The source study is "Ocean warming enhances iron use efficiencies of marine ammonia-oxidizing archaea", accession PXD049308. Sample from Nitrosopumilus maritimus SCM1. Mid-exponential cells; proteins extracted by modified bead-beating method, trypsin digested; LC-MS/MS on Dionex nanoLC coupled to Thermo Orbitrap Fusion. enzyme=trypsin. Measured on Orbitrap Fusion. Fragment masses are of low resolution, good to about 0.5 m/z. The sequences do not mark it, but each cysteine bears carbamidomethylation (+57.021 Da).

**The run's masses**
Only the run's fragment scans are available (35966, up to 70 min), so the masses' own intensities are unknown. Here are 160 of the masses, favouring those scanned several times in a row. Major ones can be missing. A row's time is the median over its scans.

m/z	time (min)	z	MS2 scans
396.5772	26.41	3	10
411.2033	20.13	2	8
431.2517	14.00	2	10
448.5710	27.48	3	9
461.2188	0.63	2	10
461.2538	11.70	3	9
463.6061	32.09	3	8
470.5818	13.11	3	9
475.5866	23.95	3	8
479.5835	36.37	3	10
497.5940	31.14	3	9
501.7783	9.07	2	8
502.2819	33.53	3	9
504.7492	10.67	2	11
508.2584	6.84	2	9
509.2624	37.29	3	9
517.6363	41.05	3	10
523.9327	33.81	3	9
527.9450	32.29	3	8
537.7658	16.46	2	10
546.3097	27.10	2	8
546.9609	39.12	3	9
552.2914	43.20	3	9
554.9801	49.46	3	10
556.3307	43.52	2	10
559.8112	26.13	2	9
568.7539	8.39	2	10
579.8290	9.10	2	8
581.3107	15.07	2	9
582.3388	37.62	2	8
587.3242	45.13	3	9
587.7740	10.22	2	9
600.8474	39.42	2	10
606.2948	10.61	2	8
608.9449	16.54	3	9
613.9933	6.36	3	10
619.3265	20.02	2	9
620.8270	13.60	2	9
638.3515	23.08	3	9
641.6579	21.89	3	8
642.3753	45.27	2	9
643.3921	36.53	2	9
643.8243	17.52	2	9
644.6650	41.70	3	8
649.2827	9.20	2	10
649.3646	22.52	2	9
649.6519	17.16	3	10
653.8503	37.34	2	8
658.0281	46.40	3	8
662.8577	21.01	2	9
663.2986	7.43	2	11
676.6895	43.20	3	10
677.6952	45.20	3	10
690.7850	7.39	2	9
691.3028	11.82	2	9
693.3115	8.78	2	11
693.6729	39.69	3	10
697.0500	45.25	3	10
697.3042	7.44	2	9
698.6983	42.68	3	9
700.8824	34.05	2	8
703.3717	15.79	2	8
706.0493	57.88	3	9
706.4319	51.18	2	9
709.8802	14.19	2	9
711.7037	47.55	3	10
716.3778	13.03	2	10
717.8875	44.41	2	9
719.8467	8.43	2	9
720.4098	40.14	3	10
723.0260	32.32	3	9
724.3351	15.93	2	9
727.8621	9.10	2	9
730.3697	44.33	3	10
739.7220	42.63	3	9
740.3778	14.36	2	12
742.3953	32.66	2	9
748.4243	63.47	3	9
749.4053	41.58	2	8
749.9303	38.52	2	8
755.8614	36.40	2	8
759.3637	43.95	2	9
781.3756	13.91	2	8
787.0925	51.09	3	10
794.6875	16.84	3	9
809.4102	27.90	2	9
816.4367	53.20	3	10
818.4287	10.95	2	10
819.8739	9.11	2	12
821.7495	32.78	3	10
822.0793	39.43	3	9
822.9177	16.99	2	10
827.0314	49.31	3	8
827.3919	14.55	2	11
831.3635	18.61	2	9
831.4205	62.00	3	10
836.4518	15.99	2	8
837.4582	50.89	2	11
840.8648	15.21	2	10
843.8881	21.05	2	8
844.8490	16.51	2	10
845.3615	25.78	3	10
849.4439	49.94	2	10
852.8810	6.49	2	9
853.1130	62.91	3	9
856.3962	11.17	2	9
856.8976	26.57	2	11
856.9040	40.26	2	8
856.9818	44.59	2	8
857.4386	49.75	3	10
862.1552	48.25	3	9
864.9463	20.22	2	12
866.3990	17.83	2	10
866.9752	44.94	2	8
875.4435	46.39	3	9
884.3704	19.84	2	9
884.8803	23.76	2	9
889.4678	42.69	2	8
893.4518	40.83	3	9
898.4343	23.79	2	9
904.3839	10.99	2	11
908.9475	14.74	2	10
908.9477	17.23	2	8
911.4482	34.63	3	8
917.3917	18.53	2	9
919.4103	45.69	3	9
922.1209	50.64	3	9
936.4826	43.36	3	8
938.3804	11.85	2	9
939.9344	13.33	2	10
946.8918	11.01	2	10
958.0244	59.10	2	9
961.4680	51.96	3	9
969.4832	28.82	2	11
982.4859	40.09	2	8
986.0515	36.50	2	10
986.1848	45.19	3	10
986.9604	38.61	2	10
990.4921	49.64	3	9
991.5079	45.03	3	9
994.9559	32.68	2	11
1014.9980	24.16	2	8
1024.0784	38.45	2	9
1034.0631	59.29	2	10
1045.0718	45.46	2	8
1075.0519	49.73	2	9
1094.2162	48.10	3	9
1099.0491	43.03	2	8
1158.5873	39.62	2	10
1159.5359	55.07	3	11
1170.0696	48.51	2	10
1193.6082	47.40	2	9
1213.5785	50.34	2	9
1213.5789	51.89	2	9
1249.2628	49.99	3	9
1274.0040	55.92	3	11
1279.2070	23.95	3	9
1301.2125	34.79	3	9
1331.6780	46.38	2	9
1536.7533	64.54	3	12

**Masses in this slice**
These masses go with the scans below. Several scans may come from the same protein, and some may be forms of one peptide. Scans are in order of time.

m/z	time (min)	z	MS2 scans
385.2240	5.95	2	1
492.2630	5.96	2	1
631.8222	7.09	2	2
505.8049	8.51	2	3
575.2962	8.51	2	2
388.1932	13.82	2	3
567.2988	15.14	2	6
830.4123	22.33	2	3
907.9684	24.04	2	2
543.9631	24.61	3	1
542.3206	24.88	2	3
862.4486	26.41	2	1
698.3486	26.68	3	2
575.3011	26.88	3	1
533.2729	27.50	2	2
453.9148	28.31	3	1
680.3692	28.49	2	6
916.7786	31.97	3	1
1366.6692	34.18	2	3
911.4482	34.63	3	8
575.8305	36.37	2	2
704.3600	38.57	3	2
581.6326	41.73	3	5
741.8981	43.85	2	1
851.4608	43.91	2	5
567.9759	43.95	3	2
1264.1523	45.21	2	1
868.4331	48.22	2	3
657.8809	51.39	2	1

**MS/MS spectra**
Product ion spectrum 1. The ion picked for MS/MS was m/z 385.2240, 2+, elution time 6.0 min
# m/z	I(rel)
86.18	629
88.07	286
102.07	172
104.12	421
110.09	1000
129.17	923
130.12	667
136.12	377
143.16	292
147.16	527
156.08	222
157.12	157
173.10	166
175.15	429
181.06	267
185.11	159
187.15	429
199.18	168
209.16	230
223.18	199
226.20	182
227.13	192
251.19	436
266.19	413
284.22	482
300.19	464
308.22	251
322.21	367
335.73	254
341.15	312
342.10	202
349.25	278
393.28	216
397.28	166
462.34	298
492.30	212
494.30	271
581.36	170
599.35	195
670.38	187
ID: VAHLAMK [almost certain, 99%]
Source protein: Phosphoenolpyruvate phosphomutase (Nmar_0160, A9A1T5)
Matched peaks: {"86.18": "immonium L/I", "104.12": "immonium M", "110.09": "immonium H", "129.17": "y1-H2O", "143.16": "a2", "147.16": "y1", "300.19": "y5 2+", "308.22": "b3", "335.73": "y6 2+", "349.25": "y3", "462.34": "y4", "492.30": "b5", "599.35": "y5", "670.38": "y6"}

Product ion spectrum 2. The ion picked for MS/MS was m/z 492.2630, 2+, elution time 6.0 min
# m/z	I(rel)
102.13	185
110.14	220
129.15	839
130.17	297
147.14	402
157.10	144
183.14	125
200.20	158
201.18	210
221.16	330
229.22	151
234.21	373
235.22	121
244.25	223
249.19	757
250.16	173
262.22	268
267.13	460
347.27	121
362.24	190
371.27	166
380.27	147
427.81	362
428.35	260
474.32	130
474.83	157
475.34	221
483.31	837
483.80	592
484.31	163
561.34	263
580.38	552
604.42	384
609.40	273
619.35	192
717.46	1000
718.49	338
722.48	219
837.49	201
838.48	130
ID: EHLEQLSK [almost certain, 99%]
Source protein: Phosphoenolpyruvate phosphomutase (Nmar_0160, A9A1T5)
Matched peaks: {"102.13": "a1", "110.14": "immonium H", "129.15": "y1-H2O", "147.14": "y1", "234.21": "y2", "249.19": "b2-H2O", "267.13": "b2", "347.27": "y3", "362.24": "b3-H2O", "380.27": "b3", "427.81": "y7 2+", "475.34": "y4", "483.31": "precursor-H2O 2+", "604.42": "y5", "619.35": "b5-H2O", "717.46": "y6", "718.49": "y6 iso1", "837.49": "b7", "838.48": "b7 iso1"}

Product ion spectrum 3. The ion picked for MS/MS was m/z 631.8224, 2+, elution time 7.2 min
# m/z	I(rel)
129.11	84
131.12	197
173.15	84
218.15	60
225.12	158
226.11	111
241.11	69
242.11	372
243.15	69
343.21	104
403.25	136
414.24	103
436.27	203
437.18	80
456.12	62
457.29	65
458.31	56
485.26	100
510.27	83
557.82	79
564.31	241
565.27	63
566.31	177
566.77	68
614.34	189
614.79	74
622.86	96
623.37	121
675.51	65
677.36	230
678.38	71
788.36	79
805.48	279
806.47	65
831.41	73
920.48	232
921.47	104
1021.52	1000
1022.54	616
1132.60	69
ID: LQTDQLQSSSR [almost certain, 99%]
Source protein: 8-amino-7-oxononanoate synthase (Nmar_0819, A9A5K4)
Matched peaks: {"225.12": "b2-NH3", "242.11": "b2", "343.21": "b3", "403.25": "y7 2+", "436.27": "y4", "437.18": "y4 iso1", "564.31": "y5", "565.27": "y5 iso1", "566.31": "y10-H2O 2+", "622.86": "precursor-H2O 2+", "677.36": "y6", "678.38": "y6 iso1", "788.36": "y7-NH3", "805.48": "y7", "806.47": "y7 iso1", "920.48": "y8", "921.47": "y8 iso1", "1021.52": "y9", "1022.54": "y9 iso1", "1132.60": "y10-NH3"}

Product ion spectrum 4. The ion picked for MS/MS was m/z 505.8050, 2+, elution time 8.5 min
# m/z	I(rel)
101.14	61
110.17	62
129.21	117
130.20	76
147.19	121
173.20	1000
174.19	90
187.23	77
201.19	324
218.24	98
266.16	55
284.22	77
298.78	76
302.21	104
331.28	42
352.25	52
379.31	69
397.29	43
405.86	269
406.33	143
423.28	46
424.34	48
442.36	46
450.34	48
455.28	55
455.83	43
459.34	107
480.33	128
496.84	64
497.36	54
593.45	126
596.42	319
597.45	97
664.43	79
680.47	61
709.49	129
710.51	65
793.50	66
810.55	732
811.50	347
ID: TVTLHQIAK [almost certain, 99%]
Source protein: A-type ATP synthase subunit A (atpA, A9A2R0)
Matched peaks: {"110.17": "immonium H", "129.21": "y1-H2O", "147.19": "y1", "173.20": "a2", "201.19": "b2", "218.24": "y2", "284.22": "b3-H2O", "298.78": "y5 2+", "302.21": "b3", "331.28": "y3", "405.86": "y7 2+", "442.36": "y4-NH3", "455.28": "y8 2+", "459.34": "y4", "496.84": "precursor-H2O 2+", "596.42": "y5", "597.45": "y5 iso1", "680.47": "b6", "709.49": "y6", "710.51": "y6 iso1", "810.55": "y7", "811.50": "y7 iso1"}

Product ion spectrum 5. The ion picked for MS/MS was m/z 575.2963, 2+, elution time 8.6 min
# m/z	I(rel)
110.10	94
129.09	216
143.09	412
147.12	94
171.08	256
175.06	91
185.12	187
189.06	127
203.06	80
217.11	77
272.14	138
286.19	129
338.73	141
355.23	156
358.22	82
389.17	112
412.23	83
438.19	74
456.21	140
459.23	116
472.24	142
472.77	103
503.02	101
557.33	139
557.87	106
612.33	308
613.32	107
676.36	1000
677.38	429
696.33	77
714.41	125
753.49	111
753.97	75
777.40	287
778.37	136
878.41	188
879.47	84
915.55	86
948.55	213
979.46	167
ID: GITTTPVDM[+15.9949]AK [almost certain, 99%]
Source protein: A-type ATP synthase subunit A (atpA, A9A2R0)
Matched peaks: {"129.09": "y1-H2O", "143.09": "a2", "147.12": "y1", "171.08": "b2", "272.14": "b3", "338.73": "y6 2+", "355.23": "b4-H2O", "389.17": "y7 2+", "456.21": "b5-H2O", "676.36": "y6", "677.38": "y6 iso1", "777.40": "y7", "778.37": "y7 iso1", "878.41": "y8", "879.47": "y8 iso1", "979.46": "y9"}

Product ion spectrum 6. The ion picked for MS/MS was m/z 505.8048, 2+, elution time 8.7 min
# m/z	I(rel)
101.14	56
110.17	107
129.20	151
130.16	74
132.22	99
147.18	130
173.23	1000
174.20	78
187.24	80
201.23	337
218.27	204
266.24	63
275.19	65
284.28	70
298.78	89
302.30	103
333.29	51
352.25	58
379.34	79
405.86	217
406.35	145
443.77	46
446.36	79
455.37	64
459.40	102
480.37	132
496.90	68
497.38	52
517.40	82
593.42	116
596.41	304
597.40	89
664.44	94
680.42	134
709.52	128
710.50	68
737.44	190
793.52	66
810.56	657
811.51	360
Same precursor as scan 4 and at about the same time. Shared peaks include that scan's y2, y4, y5, y5 2+, y6, y7, y7 2+ and y8 2+.
ID: TVTLHQIAK [almost certain, 99%]
Source protein: A-type ATP synthase subunit A (atpA, A9A2R0)
Matched peaks: {"110.17": "immonium H", "129.20": "y1-H2O", "147.18": "y1", "173.23": "a2", "201.23": "b2", "218.27": "y2", "284.28": "b3-H2O", "298.78": "y5 2+", "302.30": "b3", "405.86": "y7 2+", "446.36": "y8-H2O 2+", "455.37": "y8 2+", "459.40": "y4", "496.90": "precursor-H2O 2+", "596.41": "y5", "597.40": "y5 iso1", "680.42": "b6", "709.52": "y6", "710.50": "y6 iso1", "810.56": "y7", "811.51": "y7 iso1"}

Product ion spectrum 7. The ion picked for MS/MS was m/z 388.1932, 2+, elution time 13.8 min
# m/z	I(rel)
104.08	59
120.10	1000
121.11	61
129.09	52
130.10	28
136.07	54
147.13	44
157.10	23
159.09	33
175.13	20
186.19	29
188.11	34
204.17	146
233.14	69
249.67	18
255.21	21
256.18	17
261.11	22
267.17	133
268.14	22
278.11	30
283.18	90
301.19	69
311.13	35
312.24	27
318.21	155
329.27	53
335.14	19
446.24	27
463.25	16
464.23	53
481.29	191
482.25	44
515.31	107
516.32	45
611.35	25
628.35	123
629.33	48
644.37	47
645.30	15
ID: none found

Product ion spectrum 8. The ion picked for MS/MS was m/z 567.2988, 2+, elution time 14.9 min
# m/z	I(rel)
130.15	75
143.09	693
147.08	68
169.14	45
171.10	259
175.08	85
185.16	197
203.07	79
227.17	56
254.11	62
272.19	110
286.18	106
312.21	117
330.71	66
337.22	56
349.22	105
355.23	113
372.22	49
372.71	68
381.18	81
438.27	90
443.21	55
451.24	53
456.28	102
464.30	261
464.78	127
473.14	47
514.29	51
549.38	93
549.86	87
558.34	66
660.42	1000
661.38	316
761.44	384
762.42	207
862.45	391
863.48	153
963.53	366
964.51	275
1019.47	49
Relative to scan 5, this peptide measures about 15.99 Da lighter. Shared peaks include that scan's b2, b3 and y1. Shifted by that mass, divided by the ion's charge: that scan's y6 to 660.42, y6 2+ to 330.71, y7 to 761.44, y7 2+ to 381.18, y8 to 862.45.
ID: GITTTPVDMAK [almost certain, 99%]
Source protein: A-type ATP synthase subunit A (atpA, A9A2R0)
Matched peaks: {"130.15": "y1-NH3", "143.09": "a2", "147.08": "y1", "171.10": "b2", "254.11": "b3-H2O", "272.19": "b3", "330.71": "y6 2+", "349.22": "y3", "355.23": "b4-H2O", "372.22": "y7-H2O 2+", "381.18": "y7 2+", "456.28": "b5-H2O", "464.30": "y4", "558.34": "precursor-H2O 2+", "660.42": "y6", "661.38": "y6 iso1", "761.44": "y7", "762.42": "y7 iso1", "862.45": "y8", "863.48": "y8 iso1", "963.53": "y9", "964.51": "y9 iso1"}

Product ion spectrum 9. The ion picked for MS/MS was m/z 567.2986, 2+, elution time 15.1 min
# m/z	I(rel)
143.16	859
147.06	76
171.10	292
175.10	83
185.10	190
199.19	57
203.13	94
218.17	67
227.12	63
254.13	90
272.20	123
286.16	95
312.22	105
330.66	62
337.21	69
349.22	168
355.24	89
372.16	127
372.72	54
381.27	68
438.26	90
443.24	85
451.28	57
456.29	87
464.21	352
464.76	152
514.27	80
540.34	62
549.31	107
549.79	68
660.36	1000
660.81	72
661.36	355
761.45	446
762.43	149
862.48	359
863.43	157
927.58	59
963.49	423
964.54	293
The same precursor as scan 8 and at about the same time. Shared peaks include scan 8's y3, y4, y6, y6 2+, y7, y7 2+, y8 and y9.
ID: GITTTPVDMAK [almost certain, 99%]
Source protein: A-type ATP synthase subunit A (atpA, A9A2R0)
Matched peaks: {"143.16": "a2", "147.06": "y1", "171.10": "b2", "218.17": "y2", "254.13": "b3-H2O", "272.20": "b3", "330.66": "y6 2+", "349.22": "y3", "355.24": "b4-H2O", "381.27": "y7 2+", "456.29": "b5-H2O", "464.21": "y4", "660.36": "y6", "761.45": "y7", "762.43": "y7 iso1", "862.48": "y8", "863.43": "y8 iso1", "963.49": "y9", "964.54": "y9 iso1"}

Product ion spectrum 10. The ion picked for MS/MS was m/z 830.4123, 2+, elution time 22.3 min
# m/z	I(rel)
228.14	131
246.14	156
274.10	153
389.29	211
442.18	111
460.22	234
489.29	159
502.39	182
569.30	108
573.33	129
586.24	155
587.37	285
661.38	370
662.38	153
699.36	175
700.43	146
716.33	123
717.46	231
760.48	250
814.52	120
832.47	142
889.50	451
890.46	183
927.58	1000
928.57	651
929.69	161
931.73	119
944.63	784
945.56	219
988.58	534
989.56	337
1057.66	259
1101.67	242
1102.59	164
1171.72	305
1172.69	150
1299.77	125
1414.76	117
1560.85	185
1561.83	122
ID: MNDGANILNSQLNQK [almost certain, 99%]
Source protein: Phosphoenolpyruvate phosphomutase (Nmar_0160, A9A1T5)
Matched peaks: {"228.14": "b2-H2O", "246.14": "b2", "389.29": "y3", "489.29": "b5", "502.39": "y4", "586.24": "b6-NH3", "716.33": "b7", "717.46": "y6", "814.52": "y7-NH3", "927.58": "y8-NH3", "928.57": "y8-NH3 iso1", "944.63": "y8", "945.56": "y8 iso1", "1057.66": "y9", "1171.72": "y10", "1172.69": "y10 iso1", "1299.77": "y12", "1414.76": "y13"}

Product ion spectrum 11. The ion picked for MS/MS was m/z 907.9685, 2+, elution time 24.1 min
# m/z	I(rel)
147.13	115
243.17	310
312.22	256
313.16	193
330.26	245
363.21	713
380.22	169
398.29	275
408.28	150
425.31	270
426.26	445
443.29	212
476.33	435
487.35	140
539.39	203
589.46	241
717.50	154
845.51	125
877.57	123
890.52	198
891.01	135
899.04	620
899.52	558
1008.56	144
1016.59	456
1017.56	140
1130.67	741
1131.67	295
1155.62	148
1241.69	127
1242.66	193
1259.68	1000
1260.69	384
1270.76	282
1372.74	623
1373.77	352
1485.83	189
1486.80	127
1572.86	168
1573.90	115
ID: QNSLLENGNQQLLSEK [almost certain, 99%]
Source protein: Phosphoenolpyruvate phosphomutase (Nmar_0160, A9A1T5)
Matched peaks: {"147.13": "y1", "243.17": "b2", "312.22": "b3-H2O", "330.26": "b3", "363.21": "y3", "425.31": "b4-H2O", "426.26": "b4-NH3", "443.29": "b4", "476.33": "y4", "539.39": "b5-NH3", "589.46": "y5", "717.50": "y6", "845.51": "y7", "899.04": "precursor-H2O 2+", "1016.59": "y9", "1017.56": "y9 iso1", "1130.67": "y10", "1131.67": "y10 iso1", "1241.69": "y11-H2O", "1242.66": "y11-NH3", "1259.68": "y11", "1260.69": "y11 iso1", "1372.74": "y12", "1373.77": "y12 iso1", "1485.83": "y13", "1486.80": "y13 iso1", "1572.86": "y14", "1573.90": "y14 iso1"}

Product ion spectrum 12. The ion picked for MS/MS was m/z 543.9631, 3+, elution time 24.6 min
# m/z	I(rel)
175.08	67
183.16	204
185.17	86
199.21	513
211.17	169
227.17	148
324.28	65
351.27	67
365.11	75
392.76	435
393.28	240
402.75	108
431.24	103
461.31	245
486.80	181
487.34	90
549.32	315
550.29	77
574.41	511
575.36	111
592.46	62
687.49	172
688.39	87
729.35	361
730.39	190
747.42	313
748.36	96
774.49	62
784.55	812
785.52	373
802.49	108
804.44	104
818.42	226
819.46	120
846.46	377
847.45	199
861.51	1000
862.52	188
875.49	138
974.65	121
ID: NRYDPTVPLLTGQR [almost certain, 99%]
Source protein: A-type ATP synthase subunit A (atpA, A9A2R0)
Matched peaks: {"175.08": "y1", "392.76": "y7 2+", "461.31": "y4", "549.32": "b4", "550.29": "b4 iso1", "574.41": "y5", "575.36": "y5 iso1", "687.49": "y6", "688.39": "y6 iso1", "729.35": "b6-H2O", "747.42": "b6", "748.36": "b6 iso1", "784.55": "y7", "785.52": "y7 iso1", "846.46": "b7", "847.45": "b7 iso1"}

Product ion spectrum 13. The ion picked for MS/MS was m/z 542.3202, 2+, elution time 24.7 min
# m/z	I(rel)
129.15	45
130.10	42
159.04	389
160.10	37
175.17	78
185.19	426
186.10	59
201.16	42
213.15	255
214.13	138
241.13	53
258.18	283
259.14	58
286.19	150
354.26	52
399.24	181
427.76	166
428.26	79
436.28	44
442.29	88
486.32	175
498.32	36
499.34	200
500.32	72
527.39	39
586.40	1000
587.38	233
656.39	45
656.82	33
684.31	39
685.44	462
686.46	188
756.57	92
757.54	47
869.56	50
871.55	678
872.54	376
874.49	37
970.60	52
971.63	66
ID: IVWVSGPAVR [almost certain, 99%]
Source protein: A-type ATP synthase subunit A (atpA, A9A2R0)
Matched peaks: {"159.04": "immonium W", "175.17": "y1", "185.19": "a2", "213.15": "b2", "399.24": "b3", "436.28": "y8 2+", "442.29": "y4", "498.32": "b4", "499.34": "y5", "500.32": "y5 iso1", "586.40": "y6", "587.38": "y6 iso1", "685.44": "y7", "686.46": "y7 iso1", "871.55": "y8", "872.54": "y8 iso1", "970.60": "y9"}

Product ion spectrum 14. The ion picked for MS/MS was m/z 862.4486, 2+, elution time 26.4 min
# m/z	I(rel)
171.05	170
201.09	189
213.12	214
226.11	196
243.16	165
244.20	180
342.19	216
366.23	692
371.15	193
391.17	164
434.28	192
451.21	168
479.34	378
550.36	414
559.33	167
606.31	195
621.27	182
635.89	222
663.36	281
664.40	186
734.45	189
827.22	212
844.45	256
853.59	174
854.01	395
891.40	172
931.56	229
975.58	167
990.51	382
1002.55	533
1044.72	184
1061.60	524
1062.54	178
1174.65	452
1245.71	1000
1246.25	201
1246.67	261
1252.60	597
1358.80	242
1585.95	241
ID: IDHIAIAVNDVEESAK [almost certain, 99%]
Source protein: Glyoxalase/bleomycin resistance protein/dioxygenase (Nmar_0953, A9A2D8)
Matched peaks: {"201.09": "a2 or y2-NH3", "366.23": "b3", "434.28": "y4", "479.34": "b4", "550.36": "b5", "663.36": "b6", "734.45": "b7", "853.59": "precursor-H2O 2+", "891.40": "y8", "990.51": "y9", "1061.60": "y10", "1174.65": "y11", "1245.71": "y12", "1358.80": "y13"}

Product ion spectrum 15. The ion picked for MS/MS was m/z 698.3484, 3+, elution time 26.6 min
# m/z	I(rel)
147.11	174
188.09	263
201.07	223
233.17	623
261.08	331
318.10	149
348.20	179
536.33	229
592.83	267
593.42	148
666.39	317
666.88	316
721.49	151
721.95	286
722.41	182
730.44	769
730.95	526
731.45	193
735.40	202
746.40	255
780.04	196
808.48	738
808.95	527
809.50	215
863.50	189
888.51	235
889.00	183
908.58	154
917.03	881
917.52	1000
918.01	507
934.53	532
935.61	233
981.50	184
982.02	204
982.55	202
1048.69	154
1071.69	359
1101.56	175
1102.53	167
ID: MEGCGVQFLGQIRPGSAGTK [almost certain, 99%]
Source protein: Glyoxalase/bleomycin resistance protein/dioxygenase (Nmar_0953, A9A2D8)
Matched peaks: {"147.11": "y1", "233.17": "a2", "261.08": "b2", "318.10": "b3", "536.33": "y11 2+", "592.83": "y12 2+ or y17 3+", "666.39": "y13 2+", "721.49": "y14-H2O 2+", "730.44": "y14 2+", "780.04": "y15 2+", "808.48": "y16 2+", "888.51": "y17 2+", "917.03": "y18 2+", "981.50": "y19 2+", "1071.69": "y11"}

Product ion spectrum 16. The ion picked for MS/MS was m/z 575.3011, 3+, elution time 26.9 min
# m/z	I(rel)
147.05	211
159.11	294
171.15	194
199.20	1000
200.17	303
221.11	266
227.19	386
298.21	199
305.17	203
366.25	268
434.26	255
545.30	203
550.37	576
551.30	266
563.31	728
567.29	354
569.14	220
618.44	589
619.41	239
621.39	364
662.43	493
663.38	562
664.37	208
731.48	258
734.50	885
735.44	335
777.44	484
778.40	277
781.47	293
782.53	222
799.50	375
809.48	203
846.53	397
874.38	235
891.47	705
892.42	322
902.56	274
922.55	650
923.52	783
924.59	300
The same neutral mass as scan 14, at another charge and at about the same time. Recurring here: scan 14's b3, b5, b6, b7, y4 and y8.
ID: IDHIAIAVNDVEESAK [almost certain, 99%]
Source protein: Glyoxalase/bleomycin resistance protein/dioxygenase (Nmar_0953, A9A2D8)
Matched peaks: {"147.05": "y1", "305.17": "y3", "366.25": "b3", "434.26": "y4", "545.30": "y5-H2O", "550.37": "b5", "551.30": "b5 iso1", "563.31": "y5", "662.43": "y6", "663.38": "b6", "664.37": "b6 iso1", "734.50": "b7", "735.44": "b7 iso1", "777.44": "y7", "778.40": "y7 iso1", "891.47": "y8", "892.42": "y8 iso1"}

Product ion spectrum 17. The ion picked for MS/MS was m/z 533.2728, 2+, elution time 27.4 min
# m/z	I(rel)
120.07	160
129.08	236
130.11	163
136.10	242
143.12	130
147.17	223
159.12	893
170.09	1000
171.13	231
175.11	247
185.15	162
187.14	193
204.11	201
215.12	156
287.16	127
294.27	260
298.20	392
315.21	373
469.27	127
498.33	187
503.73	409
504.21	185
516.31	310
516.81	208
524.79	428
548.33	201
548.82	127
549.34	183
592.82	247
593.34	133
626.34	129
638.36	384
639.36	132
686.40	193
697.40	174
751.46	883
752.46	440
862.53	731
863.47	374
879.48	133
ID: WQITNEFK [almost certain, 99%]
Source protein: Coenzyme Q-binding protein COQ10 START domain-containing protein (Nmar_0188, A9A1W3)
Matched peaks: {"120.07": "immonium F", "129.08": "y1-H2O", "147.17": "y1", "287.16": "a2", "294.27": "y2", "298.20": "b2-NH3", "315.21": "b2", "626.34": "b5-NH3", "638.36": "y5", "639.36": "y5 iso1", "751.46": "y6", "752.46": "y6 iso1", "862.53": "y7-NH3", "863.47": "y7-NH3 iso1", "879.48": "y7"}

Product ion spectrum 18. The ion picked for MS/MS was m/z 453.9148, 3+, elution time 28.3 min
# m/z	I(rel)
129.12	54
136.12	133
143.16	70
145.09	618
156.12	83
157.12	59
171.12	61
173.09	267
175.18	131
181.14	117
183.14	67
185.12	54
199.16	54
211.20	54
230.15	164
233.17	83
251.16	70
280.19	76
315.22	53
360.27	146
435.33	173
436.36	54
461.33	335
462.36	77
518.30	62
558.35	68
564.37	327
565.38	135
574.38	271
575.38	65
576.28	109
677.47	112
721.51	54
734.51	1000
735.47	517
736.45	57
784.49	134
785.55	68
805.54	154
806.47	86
Compared with scan 12, the neutral mass is about 270.14 Da lighter. The peaks in common include that scan's y1, y4, y5 and y7. Moved by the same mass: that scan's b7 to 576.28 (b5 here).
ID: YDPTVPLLTGQR [highly likely, 90%]
Source protein: A-type ATP synthase subunit A (atpA, A9A2R0)
Matched peaks: {"136.12": "immonium Y", "175.18": "y1", "251.16": "a2", "360.27": "y3", "461.33": "y4", "462.36": "y4 iso1", "558.35": "b5-H2O", "574.38": "y5", "575.38": "y5 iso1", "576.28": "b5", "784.49": "y7", "785.55": "y7 iso1"}

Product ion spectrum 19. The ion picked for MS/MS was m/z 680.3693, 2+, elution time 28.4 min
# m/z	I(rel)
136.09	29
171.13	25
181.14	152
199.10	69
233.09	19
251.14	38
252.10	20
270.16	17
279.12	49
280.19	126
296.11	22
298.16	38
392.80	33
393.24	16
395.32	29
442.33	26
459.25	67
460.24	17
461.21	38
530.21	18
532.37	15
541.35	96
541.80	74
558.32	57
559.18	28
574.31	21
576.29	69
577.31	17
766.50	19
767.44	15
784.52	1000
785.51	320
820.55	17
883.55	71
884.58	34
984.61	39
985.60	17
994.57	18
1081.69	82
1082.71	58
Same neutral mass as scan 18, in a different charge state and at about the same time. The peaks in common include scan 18's b5, y4, y5 and y7.
ID: YDPTVPLLTGQR [almost certain, 99%]
Source protein: A-type ATP synthase subunit A (atpA, A9A2R0)
Matched peaks: {"251.14": "a2", "279.12": "b2", "392.80": "y7 2+", "442.33": "y8 2+", "459.25": "b4-H2O", "461.21": "y4", "541.35": "y10 2+", "558.32": "b5-H2O", "574.31": "y5", "576.29": "b5", "577.31": "b5 iso1", "766.50": "y7-H2O", "784.52": "y7", "785.51": "y7 iso1", "883.55": "y8", "884.58": "y8 iso1", "984.61": "y9", "985.60": "y9 iso1", "1081.69": "y10", "1082.71": "y10 iso1"}

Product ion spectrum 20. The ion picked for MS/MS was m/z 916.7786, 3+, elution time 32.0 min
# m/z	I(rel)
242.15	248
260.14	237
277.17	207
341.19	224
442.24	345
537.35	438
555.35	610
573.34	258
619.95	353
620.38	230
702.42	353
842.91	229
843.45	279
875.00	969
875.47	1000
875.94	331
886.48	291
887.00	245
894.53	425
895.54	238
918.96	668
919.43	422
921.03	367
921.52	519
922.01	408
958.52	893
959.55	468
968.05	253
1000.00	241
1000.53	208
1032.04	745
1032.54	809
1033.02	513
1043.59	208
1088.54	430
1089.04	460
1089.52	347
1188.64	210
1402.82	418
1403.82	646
ID: DGSVTLIGAVSPSGGDFTEPVTTHTM[+15.9949]R [highly likely, 90%]
Source protein: A-type ATP synthase subunit A (atpA, A9A2R0)
Matched peaks: {"242.15": "b3-H2O", "260.14": "b3", "341.19": "b4-H2O", "442.24": "b5-H2O", "555.35": "b6-H2O", "573.34": "b6", "843.45": "y7-H2O", "875.00": "y16 2+", "887.00": "b19-H2O 2+", "958.52": "y8", "959.55": "y8 iso1", "968.05": "y18 2+", "1000.53": "b11", "1032.04": "y20 2+", "1088.54": "y21 2+", "1188.64": "y10"}

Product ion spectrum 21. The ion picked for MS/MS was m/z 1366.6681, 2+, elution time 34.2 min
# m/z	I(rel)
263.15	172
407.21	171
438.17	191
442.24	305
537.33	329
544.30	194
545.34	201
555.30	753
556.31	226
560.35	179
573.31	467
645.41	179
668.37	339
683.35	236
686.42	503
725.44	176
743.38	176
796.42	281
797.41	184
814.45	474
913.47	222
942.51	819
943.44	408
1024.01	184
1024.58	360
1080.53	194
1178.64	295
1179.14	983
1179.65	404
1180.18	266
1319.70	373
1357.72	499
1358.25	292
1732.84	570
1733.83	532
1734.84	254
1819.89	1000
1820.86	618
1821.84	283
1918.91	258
Against scan 20, this peptide measures about 15.99 Da lighter. Shared peaks include scan 20's b6. Shifted by that mass, divided by the ion's charge: scan 20's y8 to 942.51, y20 2+ to 1024.01, y21 2+ to 1080.53.
ID: DGSVTLIGAVSPSGGDFTEPVTTHTMR [highly likely, 90%]
Source protein: A-type ATP synthase subunit A (atpA, A9A2R0)
Matched peaks: {"407.21": "y3", "442.24": "b5-H2O", "544.30": "y4", "545.34": "a6", "555.30": "b6-H2O", "556.31": "b6-H2O iso1", "573.31": "b6", "645.41": "y5", "668.37": "b7-H2O", "686.42": "b7", "725.44": "b8-H2O", "743.38": "b8", "796.42": "b9-H2O", "797.41": "b9-H2O iso1", "814.45": "b9", "913.47": "b10", "942.51": "y8", "943.44": "y8 iso1", "1024.01": "y20 2+", "1080.53": "y21 2+", "1178.64": "y23-H2O 2+", "1319.70": "y11", "1357.72": "precursor-H2O 2+", "1732.84": "y16", "1733.83": "y16 iso1", "1819.89": "y17", "1820.86": "y17 iso1", "1918.91": "y18"}

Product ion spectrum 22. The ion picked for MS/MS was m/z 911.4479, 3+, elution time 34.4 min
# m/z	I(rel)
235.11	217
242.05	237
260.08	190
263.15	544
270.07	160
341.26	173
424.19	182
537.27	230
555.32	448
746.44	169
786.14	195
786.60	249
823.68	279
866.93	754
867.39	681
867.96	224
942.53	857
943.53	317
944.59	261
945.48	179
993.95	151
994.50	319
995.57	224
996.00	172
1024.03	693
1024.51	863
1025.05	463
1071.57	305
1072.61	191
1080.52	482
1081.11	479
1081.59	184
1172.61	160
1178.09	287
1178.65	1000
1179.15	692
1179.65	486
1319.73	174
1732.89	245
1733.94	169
Same neutral mass as scan 21, in a different charge state and at about the same time. The peaks in common include scan 21's y8, y11, y16, y20 2+ and y21 2+.
ID: DGSVTLIGAVSPSGGDFTEPVTTHTMR [highly likely, 90%]
Source protein: A-type ATP synthase subunit A (atpA, A9A2R0)
Matched peaks: {"242.05": "b3-H2O", "260.08": "b3", "341.26": "b4-H2O", "555.32": "b6-H2O", "746.44": "y6", "866.93": "y16 2+", "942.53": "y8", "943.53": "y8 iso1", "993.95": "b21 2+", "1024.03": "y20 2+", "1071.57": "y9", "1072.61": "y9 iso1", "1080.52": "y21 2+", "1172.61": "y10", "1178.65": "y23-H2O 2+", "1319.73": "y11", "1732.89": "y16", "1733.94": "y16 iso1"}

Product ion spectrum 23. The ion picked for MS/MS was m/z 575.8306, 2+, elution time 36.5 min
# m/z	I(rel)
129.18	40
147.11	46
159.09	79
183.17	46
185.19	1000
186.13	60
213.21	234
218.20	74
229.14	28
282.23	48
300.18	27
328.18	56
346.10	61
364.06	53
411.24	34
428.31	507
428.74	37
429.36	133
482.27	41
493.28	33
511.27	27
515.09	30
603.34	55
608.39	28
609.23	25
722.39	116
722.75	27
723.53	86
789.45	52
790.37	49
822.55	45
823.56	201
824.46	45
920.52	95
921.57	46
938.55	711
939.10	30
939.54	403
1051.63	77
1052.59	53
ID: VIDTFFPIAK [almost certain, 99%]
Source protein: A-type ATP synthase subunit A (atpA, A9A2R0)
Matched peaks: {"129.18": "y1-H2O", "147.11": "y1", "185.19": "a2", "213.21": "b2", "218.20": "y2", "300.18": "a3", "328.18": "b3", "428.31": "y4", "722.39": "y6", "823.56": "y7", "824.46": "y7 iso1", "920.52": "y8-H2O", "938.55": "y8", "1051.63": "y9", "1052.59": "y9 iso1"}

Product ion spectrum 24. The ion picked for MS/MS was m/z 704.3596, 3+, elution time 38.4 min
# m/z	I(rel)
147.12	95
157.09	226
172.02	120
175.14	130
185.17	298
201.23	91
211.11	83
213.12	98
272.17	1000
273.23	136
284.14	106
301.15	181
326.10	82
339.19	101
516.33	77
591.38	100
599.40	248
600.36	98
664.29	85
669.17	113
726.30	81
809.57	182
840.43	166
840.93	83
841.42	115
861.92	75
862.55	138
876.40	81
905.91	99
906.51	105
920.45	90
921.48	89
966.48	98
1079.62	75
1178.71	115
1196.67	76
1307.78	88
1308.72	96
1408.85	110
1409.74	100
ID: GNEMTEVLVEFPHLKDPR [highly likely, 90%]
Source protein: A-type ATP synthase subunit A (atpA, A9A2R0)
Matched peaks: {"157.09": "y1-H2O", "172.02": "b2", "175.14": "y1", "272.17": "y2", "284.14": "b3-NH3", "301.15": "b3", "516.33": "b5-NH3", "840.43": "y14 2+", "862.55": "y7", "905.91": "y15 2+", "920.45": "b16 2+"}

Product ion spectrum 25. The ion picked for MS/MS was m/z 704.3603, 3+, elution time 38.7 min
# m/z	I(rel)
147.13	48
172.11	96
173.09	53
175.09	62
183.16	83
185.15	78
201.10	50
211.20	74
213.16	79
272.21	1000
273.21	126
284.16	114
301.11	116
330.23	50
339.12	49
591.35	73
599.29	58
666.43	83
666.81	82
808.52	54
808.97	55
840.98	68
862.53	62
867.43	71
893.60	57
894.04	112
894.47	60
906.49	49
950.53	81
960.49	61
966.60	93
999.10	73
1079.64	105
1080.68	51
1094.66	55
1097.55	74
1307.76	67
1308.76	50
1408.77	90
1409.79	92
The same precursor as scan 24 and at about the same time. The peaks in common include scan 24's b2, b3, y1, y2 and y7.
ID: GNEMTEVLVEFPHLKDPR [highly likely, 90%]
Source protein: A-type ATP synthase subunit A (atpA, A9A2R0)
Matched peaks: {"172.11": "b2", "175.09": "y1", "272.21": "y2", "284.16": "b3-NH3", "301.11": "b3", "666.81": "y11-H2O 2+", "862.53": "y7"}

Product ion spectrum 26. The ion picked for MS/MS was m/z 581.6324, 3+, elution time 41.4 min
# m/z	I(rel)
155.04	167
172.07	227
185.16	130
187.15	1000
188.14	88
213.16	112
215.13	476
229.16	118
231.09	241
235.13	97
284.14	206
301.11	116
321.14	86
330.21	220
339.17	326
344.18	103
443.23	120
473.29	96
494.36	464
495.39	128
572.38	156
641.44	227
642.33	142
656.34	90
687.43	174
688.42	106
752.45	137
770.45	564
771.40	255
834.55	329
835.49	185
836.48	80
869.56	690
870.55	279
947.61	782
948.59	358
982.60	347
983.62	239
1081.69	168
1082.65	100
Against scan 24, the neutral mass is about 368.18 Da lighter. Recurring here: scan 24's b2 and b3. Moved by the same mass, divided by the ion's charge: scan 24's y7 to 494.36 (y4 here), y14 2+ to 656.34 (y11 2+ here).
ID: GNEMTEVLVEFPHLK [almost certain, 99%]
Source protein: A-type ATP synthase subunit A (atpA, A9A2R0)
Matched peaks: {"155.04": "b2-NH3", "172.07": "b2", "284.14": "b3-NH3", "301.11": "b3", "321.14": "y5 2+", "494.36": "y4", "495.39": "y4 iso1", "641.44": "y5", "656.34": "y11 2+", "752.45": "y6-H2O", "770.45": "y6", "771.40": "y6 iso1", "834.55": "y14-H2O 2+", "869.56": "y7", "870.55": "y7 iso1", "982.60": "y8", "983.62": "y8 iso1", "1081.69": "y9", "1082.65": "y9 iso1"}

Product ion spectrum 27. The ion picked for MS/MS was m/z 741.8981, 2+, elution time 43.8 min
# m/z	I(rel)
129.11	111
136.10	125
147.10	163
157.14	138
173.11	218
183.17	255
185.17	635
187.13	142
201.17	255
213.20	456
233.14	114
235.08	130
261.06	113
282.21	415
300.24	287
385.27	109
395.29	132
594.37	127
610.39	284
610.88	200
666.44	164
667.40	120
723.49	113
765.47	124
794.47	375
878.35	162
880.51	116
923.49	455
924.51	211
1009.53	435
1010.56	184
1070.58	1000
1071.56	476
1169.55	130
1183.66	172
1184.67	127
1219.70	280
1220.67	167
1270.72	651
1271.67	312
ID: VLSIFEAENSVFK [almost certain, 99%]
Source protein: Transcriptional regulator, AsnC family (Nmar_1715, A9A2T4)
Matched peaks: {"129.11": "y1-H2O", "147.10": "y1", "185.17": "a2", "213.20": "b2", "282.21": "b3-H2O", "300.24": "b3", "385.27": "a4", "395.29": "b4-H2O", "594.37": "y5", "723.49": "y6", "794.47": "y7", "923.49": "y8", "924.51": "y8 iso1", "1070.58": "y9", "1071.56": "y9 iso1", "1183.66": "y10", "1184.67": "y10 iso1", "1270.72": "y11", "1271.67": "y11 iso1"}

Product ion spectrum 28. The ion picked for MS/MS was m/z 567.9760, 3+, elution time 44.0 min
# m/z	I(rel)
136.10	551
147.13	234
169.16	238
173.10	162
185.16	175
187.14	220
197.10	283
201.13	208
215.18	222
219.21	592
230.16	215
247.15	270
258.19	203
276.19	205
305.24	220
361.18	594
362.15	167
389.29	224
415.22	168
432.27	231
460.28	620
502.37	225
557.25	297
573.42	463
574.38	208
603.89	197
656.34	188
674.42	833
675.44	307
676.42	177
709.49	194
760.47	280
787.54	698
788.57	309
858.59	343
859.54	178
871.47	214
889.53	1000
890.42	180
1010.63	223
ID: MNDVPVSTALTAIIEK [almost certain, 99%]
Source protein: Coenzyme Q-binding protein COQ10 START domain-containing protein (Nmar_0188, A9A1W3)
Matched peaks: {"147.13": "y1", "258.19": "y2-H2O", "276.19": "y2", "361.18": "b3", "362.15": "b3 iso1", "389.29": "y3", "432.27": "a4", "460.28": "b4", "502.37": "y4", "557.25": "b5", "573.42": "y5", "574.38": "y5 iso1", "656.34": "b6", "674.42": "y6", "675.44": "y6 iso1", "787.54": "y7", "788.57": "y7 iso1", "858.59": "y8", "859.54": "y8 iso1"}

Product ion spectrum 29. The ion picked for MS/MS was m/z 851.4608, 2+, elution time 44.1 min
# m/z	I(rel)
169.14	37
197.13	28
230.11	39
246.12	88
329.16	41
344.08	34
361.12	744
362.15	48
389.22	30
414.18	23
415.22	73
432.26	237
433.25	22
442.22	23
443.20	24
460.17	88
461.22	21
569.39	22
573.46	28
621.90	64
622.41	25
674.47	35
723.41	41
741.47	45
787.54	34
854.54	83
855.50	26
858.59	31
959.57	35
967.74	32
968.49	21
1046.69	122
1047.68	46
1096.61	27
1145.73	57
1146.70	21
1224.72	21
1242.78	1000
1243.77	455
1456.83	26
Same neutral mass as scan 28, at another charge and at about the same time. The peaks in common include scan 28's b3, b4, y3, y6, y7 and y8.
ID: MNDVPVSTALTAIIEK [almost certain, 99%]
Source protein: Coenzyme Q-binding protein COQ10 START domain-containing protein (Nmar_0188, A9A1W3)
Matched peaks: {"246.12": "b2", "344.08": "b3-NH3", "361.12": "b3", "362.15": "b3 iso1", "389.22": "y3", "432.26": "a4", "442.22": "b4-H2O", "443.20": "b4-NH3", "460.17": "b4", "461.22": "b4 iso1", "621.90": "y12 2+", "674.47": "y6", "787.54": "y7", "858.59": "y8", "959.57": "y9", "1046.69": "y10", "1047.68": "y10 iso1", "1145.73": "y11", "1146.70": "y11 iso1", "1224.72": "y12-H2O", "1242.78": "y12", "1243.77": "y12 iso1", "1456.83": "y14"}

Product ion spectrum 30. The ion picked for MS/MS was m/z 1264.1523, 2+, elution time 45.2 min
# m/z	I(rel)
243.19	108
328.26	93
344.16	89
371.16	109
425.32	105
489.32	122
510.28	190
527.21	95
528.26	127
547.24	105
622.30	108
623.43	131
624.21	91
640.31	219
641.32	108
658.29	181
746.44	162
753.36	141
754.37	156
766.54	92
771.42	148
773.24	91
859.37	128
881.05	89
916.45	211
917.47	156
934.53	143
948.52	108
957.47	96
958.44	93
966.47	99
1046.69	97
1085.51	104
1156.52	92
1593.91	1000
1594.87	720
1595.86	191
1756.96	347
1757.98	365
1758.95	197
ID: SQQNSLIYPTGYMANLGSISAIAK [highly likely, 90%]
Source protein: 8-amino-7-oxononanoate synthase (Nmar_0819, A9A5K4)
Matched peaks: {"344.16": "b3", "489.32": "y5", "527.21": "b5-H2O", "528.26": "b5-NH3", "640.31": "b6-H2O", "658.29": "b6", "746.44": "y8", "753.36": "b7-H2O", "754.37": "b7-NH3", "771.42": "b7", "916.45": "b8-H2O", "934.53": "b8", "1156.52": "y22 2+", "1593.91": "y16", "1594.87": "y16 iso1", "1756.96": "y17", "1757.98": "y17 iso1"}

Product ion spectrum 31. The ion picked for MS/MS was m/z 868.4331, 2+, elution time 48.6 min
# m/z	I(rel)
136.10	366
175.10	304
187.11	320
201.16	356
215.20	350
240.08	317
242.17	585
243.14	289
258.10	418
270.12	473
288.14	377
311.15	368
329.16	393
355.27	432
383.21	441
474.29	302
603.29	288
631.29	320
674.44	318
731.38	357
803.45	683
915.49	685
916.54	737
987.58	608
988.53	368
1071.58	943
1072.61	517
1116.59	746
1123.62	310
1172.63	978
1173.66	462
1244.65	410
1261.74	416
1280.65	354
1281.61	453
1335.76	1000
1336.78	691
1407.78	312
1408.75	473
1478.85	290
ID: EASIYTGVTIAEYYR [almost certain, 99%]
Source protein: A-type ATP synthase subunit A (atpA, A9A2R0)
Matched peaks: {"136.10": "immonium Y", "175.10": "y1", "201.16": "b2", "270.12": "b3-H2O", "288.14": "b3", "383.21": "b4-H2O", "803.45": "b8-H2O", "915.49": "y7", "1071.58": "y9", "1072.61": "y9 iso1", "1172.63": "y10", "1173.66": "y10 iso1", "1335.76": "y11", "1336.78": "y11 iso1"}

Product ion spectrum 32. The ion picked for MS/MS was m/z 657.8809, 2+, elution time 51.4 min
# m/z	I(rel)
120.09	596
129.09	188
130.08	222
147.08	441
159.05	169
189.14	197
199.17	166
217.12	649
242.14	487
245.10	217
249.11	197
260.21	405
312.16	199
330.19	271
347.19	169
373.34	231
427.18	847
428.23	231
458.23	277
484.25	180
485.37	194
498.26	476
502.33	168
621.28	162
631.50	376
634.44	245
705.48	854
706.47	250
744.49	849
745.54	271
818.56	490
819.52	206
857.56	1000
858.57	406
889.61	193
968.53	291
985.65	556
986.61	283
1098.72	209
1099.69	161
ID: TDLQILEELIK [almost certain, 99%]
Source protein: Transcriptional regulator, AsnC family (Nmar_1715, A9A2T4)
Matched peaks: {"129.09": "y1-H2O", "130.08": "y1-NH3", "147.08": "y1", "189.14": "a2", "199.17": "b2-H2O", "217.12": "b2", "242.14": "y2-H2O", "260.21": "y2", "312.16": "b3-H2O", "330.19": "b3", "373.34": "y3", "458.23": "b4", "484.25": "y4-H2O or y8-H2O 2+", "485.37": "y4-NH3", "502.33": "y4", "631.50": "y5", "744.49": "y6", "745.54": "y6 iso1", "857.56": "y7", "858.57": "y7 iso1", "968.53": "y8-NH3", "985.65": "y8", "986.61": "y8 iso1", "1098.72": "y9", "1099.69": "y9 iso1"}

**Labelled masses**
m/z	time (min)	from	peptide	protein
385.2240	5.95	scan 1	VAHLAMK	Phosphoenolpyruvate phosphomutase (A9A1T5)
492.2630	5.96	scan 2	EHLEQLSK	Phosphoenolpyruvate phosphomutase (A9A1T5)
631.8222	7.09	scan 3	LQTDQLQSSSR	8-amino-7-oxononanoate synthase (A9A5K4)
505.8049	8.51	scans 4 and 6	TVTLHQIAK	atpA
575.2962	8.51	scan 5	GITTTPVDM[+15.9949]AK	atpA
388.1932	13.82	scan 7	unassigned	-
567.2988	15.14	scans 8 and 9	GITTTPVDMAK	atpA
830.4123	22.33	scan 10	MNDGANILNSQLNQK	Phosphoenolpyruvate phosphomutase (A9A1T5)
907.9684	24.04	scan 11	QNSLLENGNQQLLSEK	Phosphoenolpyruvate phosphomutase (A9A1T5)
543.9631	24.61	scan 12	NRYDPTVPLLTGQR	atpA
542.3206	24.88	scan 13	IVWVSGPAVR	atpA
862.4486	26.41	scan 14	IDHIAIAVNDVEESAK	Glyoxalase/bleomycin resistance protein/dioxygenase (A9A2D8)
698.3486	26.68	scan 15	MEGCGVQFLGQIRPGSAGTK	Glyoxalase/bleomycin resistance protein/dioxygenase (A9A2D8)
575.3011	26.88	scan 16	IDHIAIAVNDVEESAK	Glyoxalase/bleomycin resistance protein/dioxygenase (A9A2D8)
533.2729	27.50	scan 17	WQITNEFK	Coenzyme Q-binding protein COQ10 START domain-containing protein (A9A1W3)
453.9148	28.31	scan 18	YDPTVPLLTGQR	atpA
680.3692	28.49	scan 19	YDPTVPLLTGQR	atpA
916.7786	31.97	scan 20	DGSVTLIGAVSPSGGDFTEPVTTHTM[+15.9949]R	atpA
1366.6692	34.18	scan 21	DGSVTLIGAVSPSGGDFTEPVTTHTMR	atpA
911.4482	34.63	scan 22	DGSVTLIGAVSPSGGDFTEPVTTHTMR	atpA
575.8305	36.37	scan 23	VIDTFFPIAK	atpA
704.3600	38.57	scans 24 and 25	GNEMTEVLVEFPHLKDPR	atpA
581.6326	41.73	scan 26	GNEMTEVLVEFPHLK	atpA
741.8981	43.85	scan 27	VLSIFEAENSVFK	Transcriptional regulator, AsnC family (A9A2T4)
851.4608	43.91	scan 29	MNDVPVSTALTAIIEK	Coenzyme Q-binding protein COQ10 START domain-containing protein (A9A1W3)
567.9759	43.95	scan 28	MNDVPVSTALTAIIEK	Coenzyme Q-binding protein COQ10 START domain-containing protein (A9A1W3)
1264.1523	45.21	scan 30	SQQNSLIYPTGYMANLGSISAIAK	8-amino-7-oxononanoate synthase (A9A5K4)
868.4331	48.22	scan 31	EASIYTGVTIAEYYR	atpA
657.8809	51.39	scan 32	TDLQILEELIK	Transcriptional regulator, AsnC family (A9A2T4)

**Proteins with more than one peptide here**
- Scans 1, 2, 10 and 11: 4 peptides of Phosphoenolpyruvate phosphomutase (Nmar_0160, A9A1T5). These scans cover residues 1-15, 118-133 and 241-255 of its 299 residues.
- Scans 3 and 30: 2 peptides of 8-amino-7-oxononanoate synthase (Nmar_0819, A9A5K4). These scans cover residues 57-67 and 88-111 of its 374 residues.
- Scans 4, 5, 6, 8, 9, 12, 13, 18, 19, 20, 21, 22, 23, 24, 25, 26 and 31: 10 peptides of A-type ATP synthase subunit A (atpA, A9A2R0). These scans cover residues 7-16, 106-116, 203-226, 241-249, 265-282, 306-320 and 383-409 of its 592 residues.
- Scans 14, 15 and 16: 2 peptides of Glyoxalase/bleomycin resistance protein/dioxygenase (Nmar_0953, A9A2D8). These scans cover residues 3-18 and 91-110 of its 131 residues.
- Scans 17, 28 and 29: 2 peptides of Coenzyme Q-binding protein COQ10 START domain-containing protein (Nmar_0188, A9A1W3). These scans cover residues 93-100 and 175-190 of its 198 residues.
- Scans 27 and 32: 2 peptides of Transcriptional regulator, AsnC family (Nmar_1715, A9A2T4). These scans cover residues 123-135 and 141-151 of its 300 residues.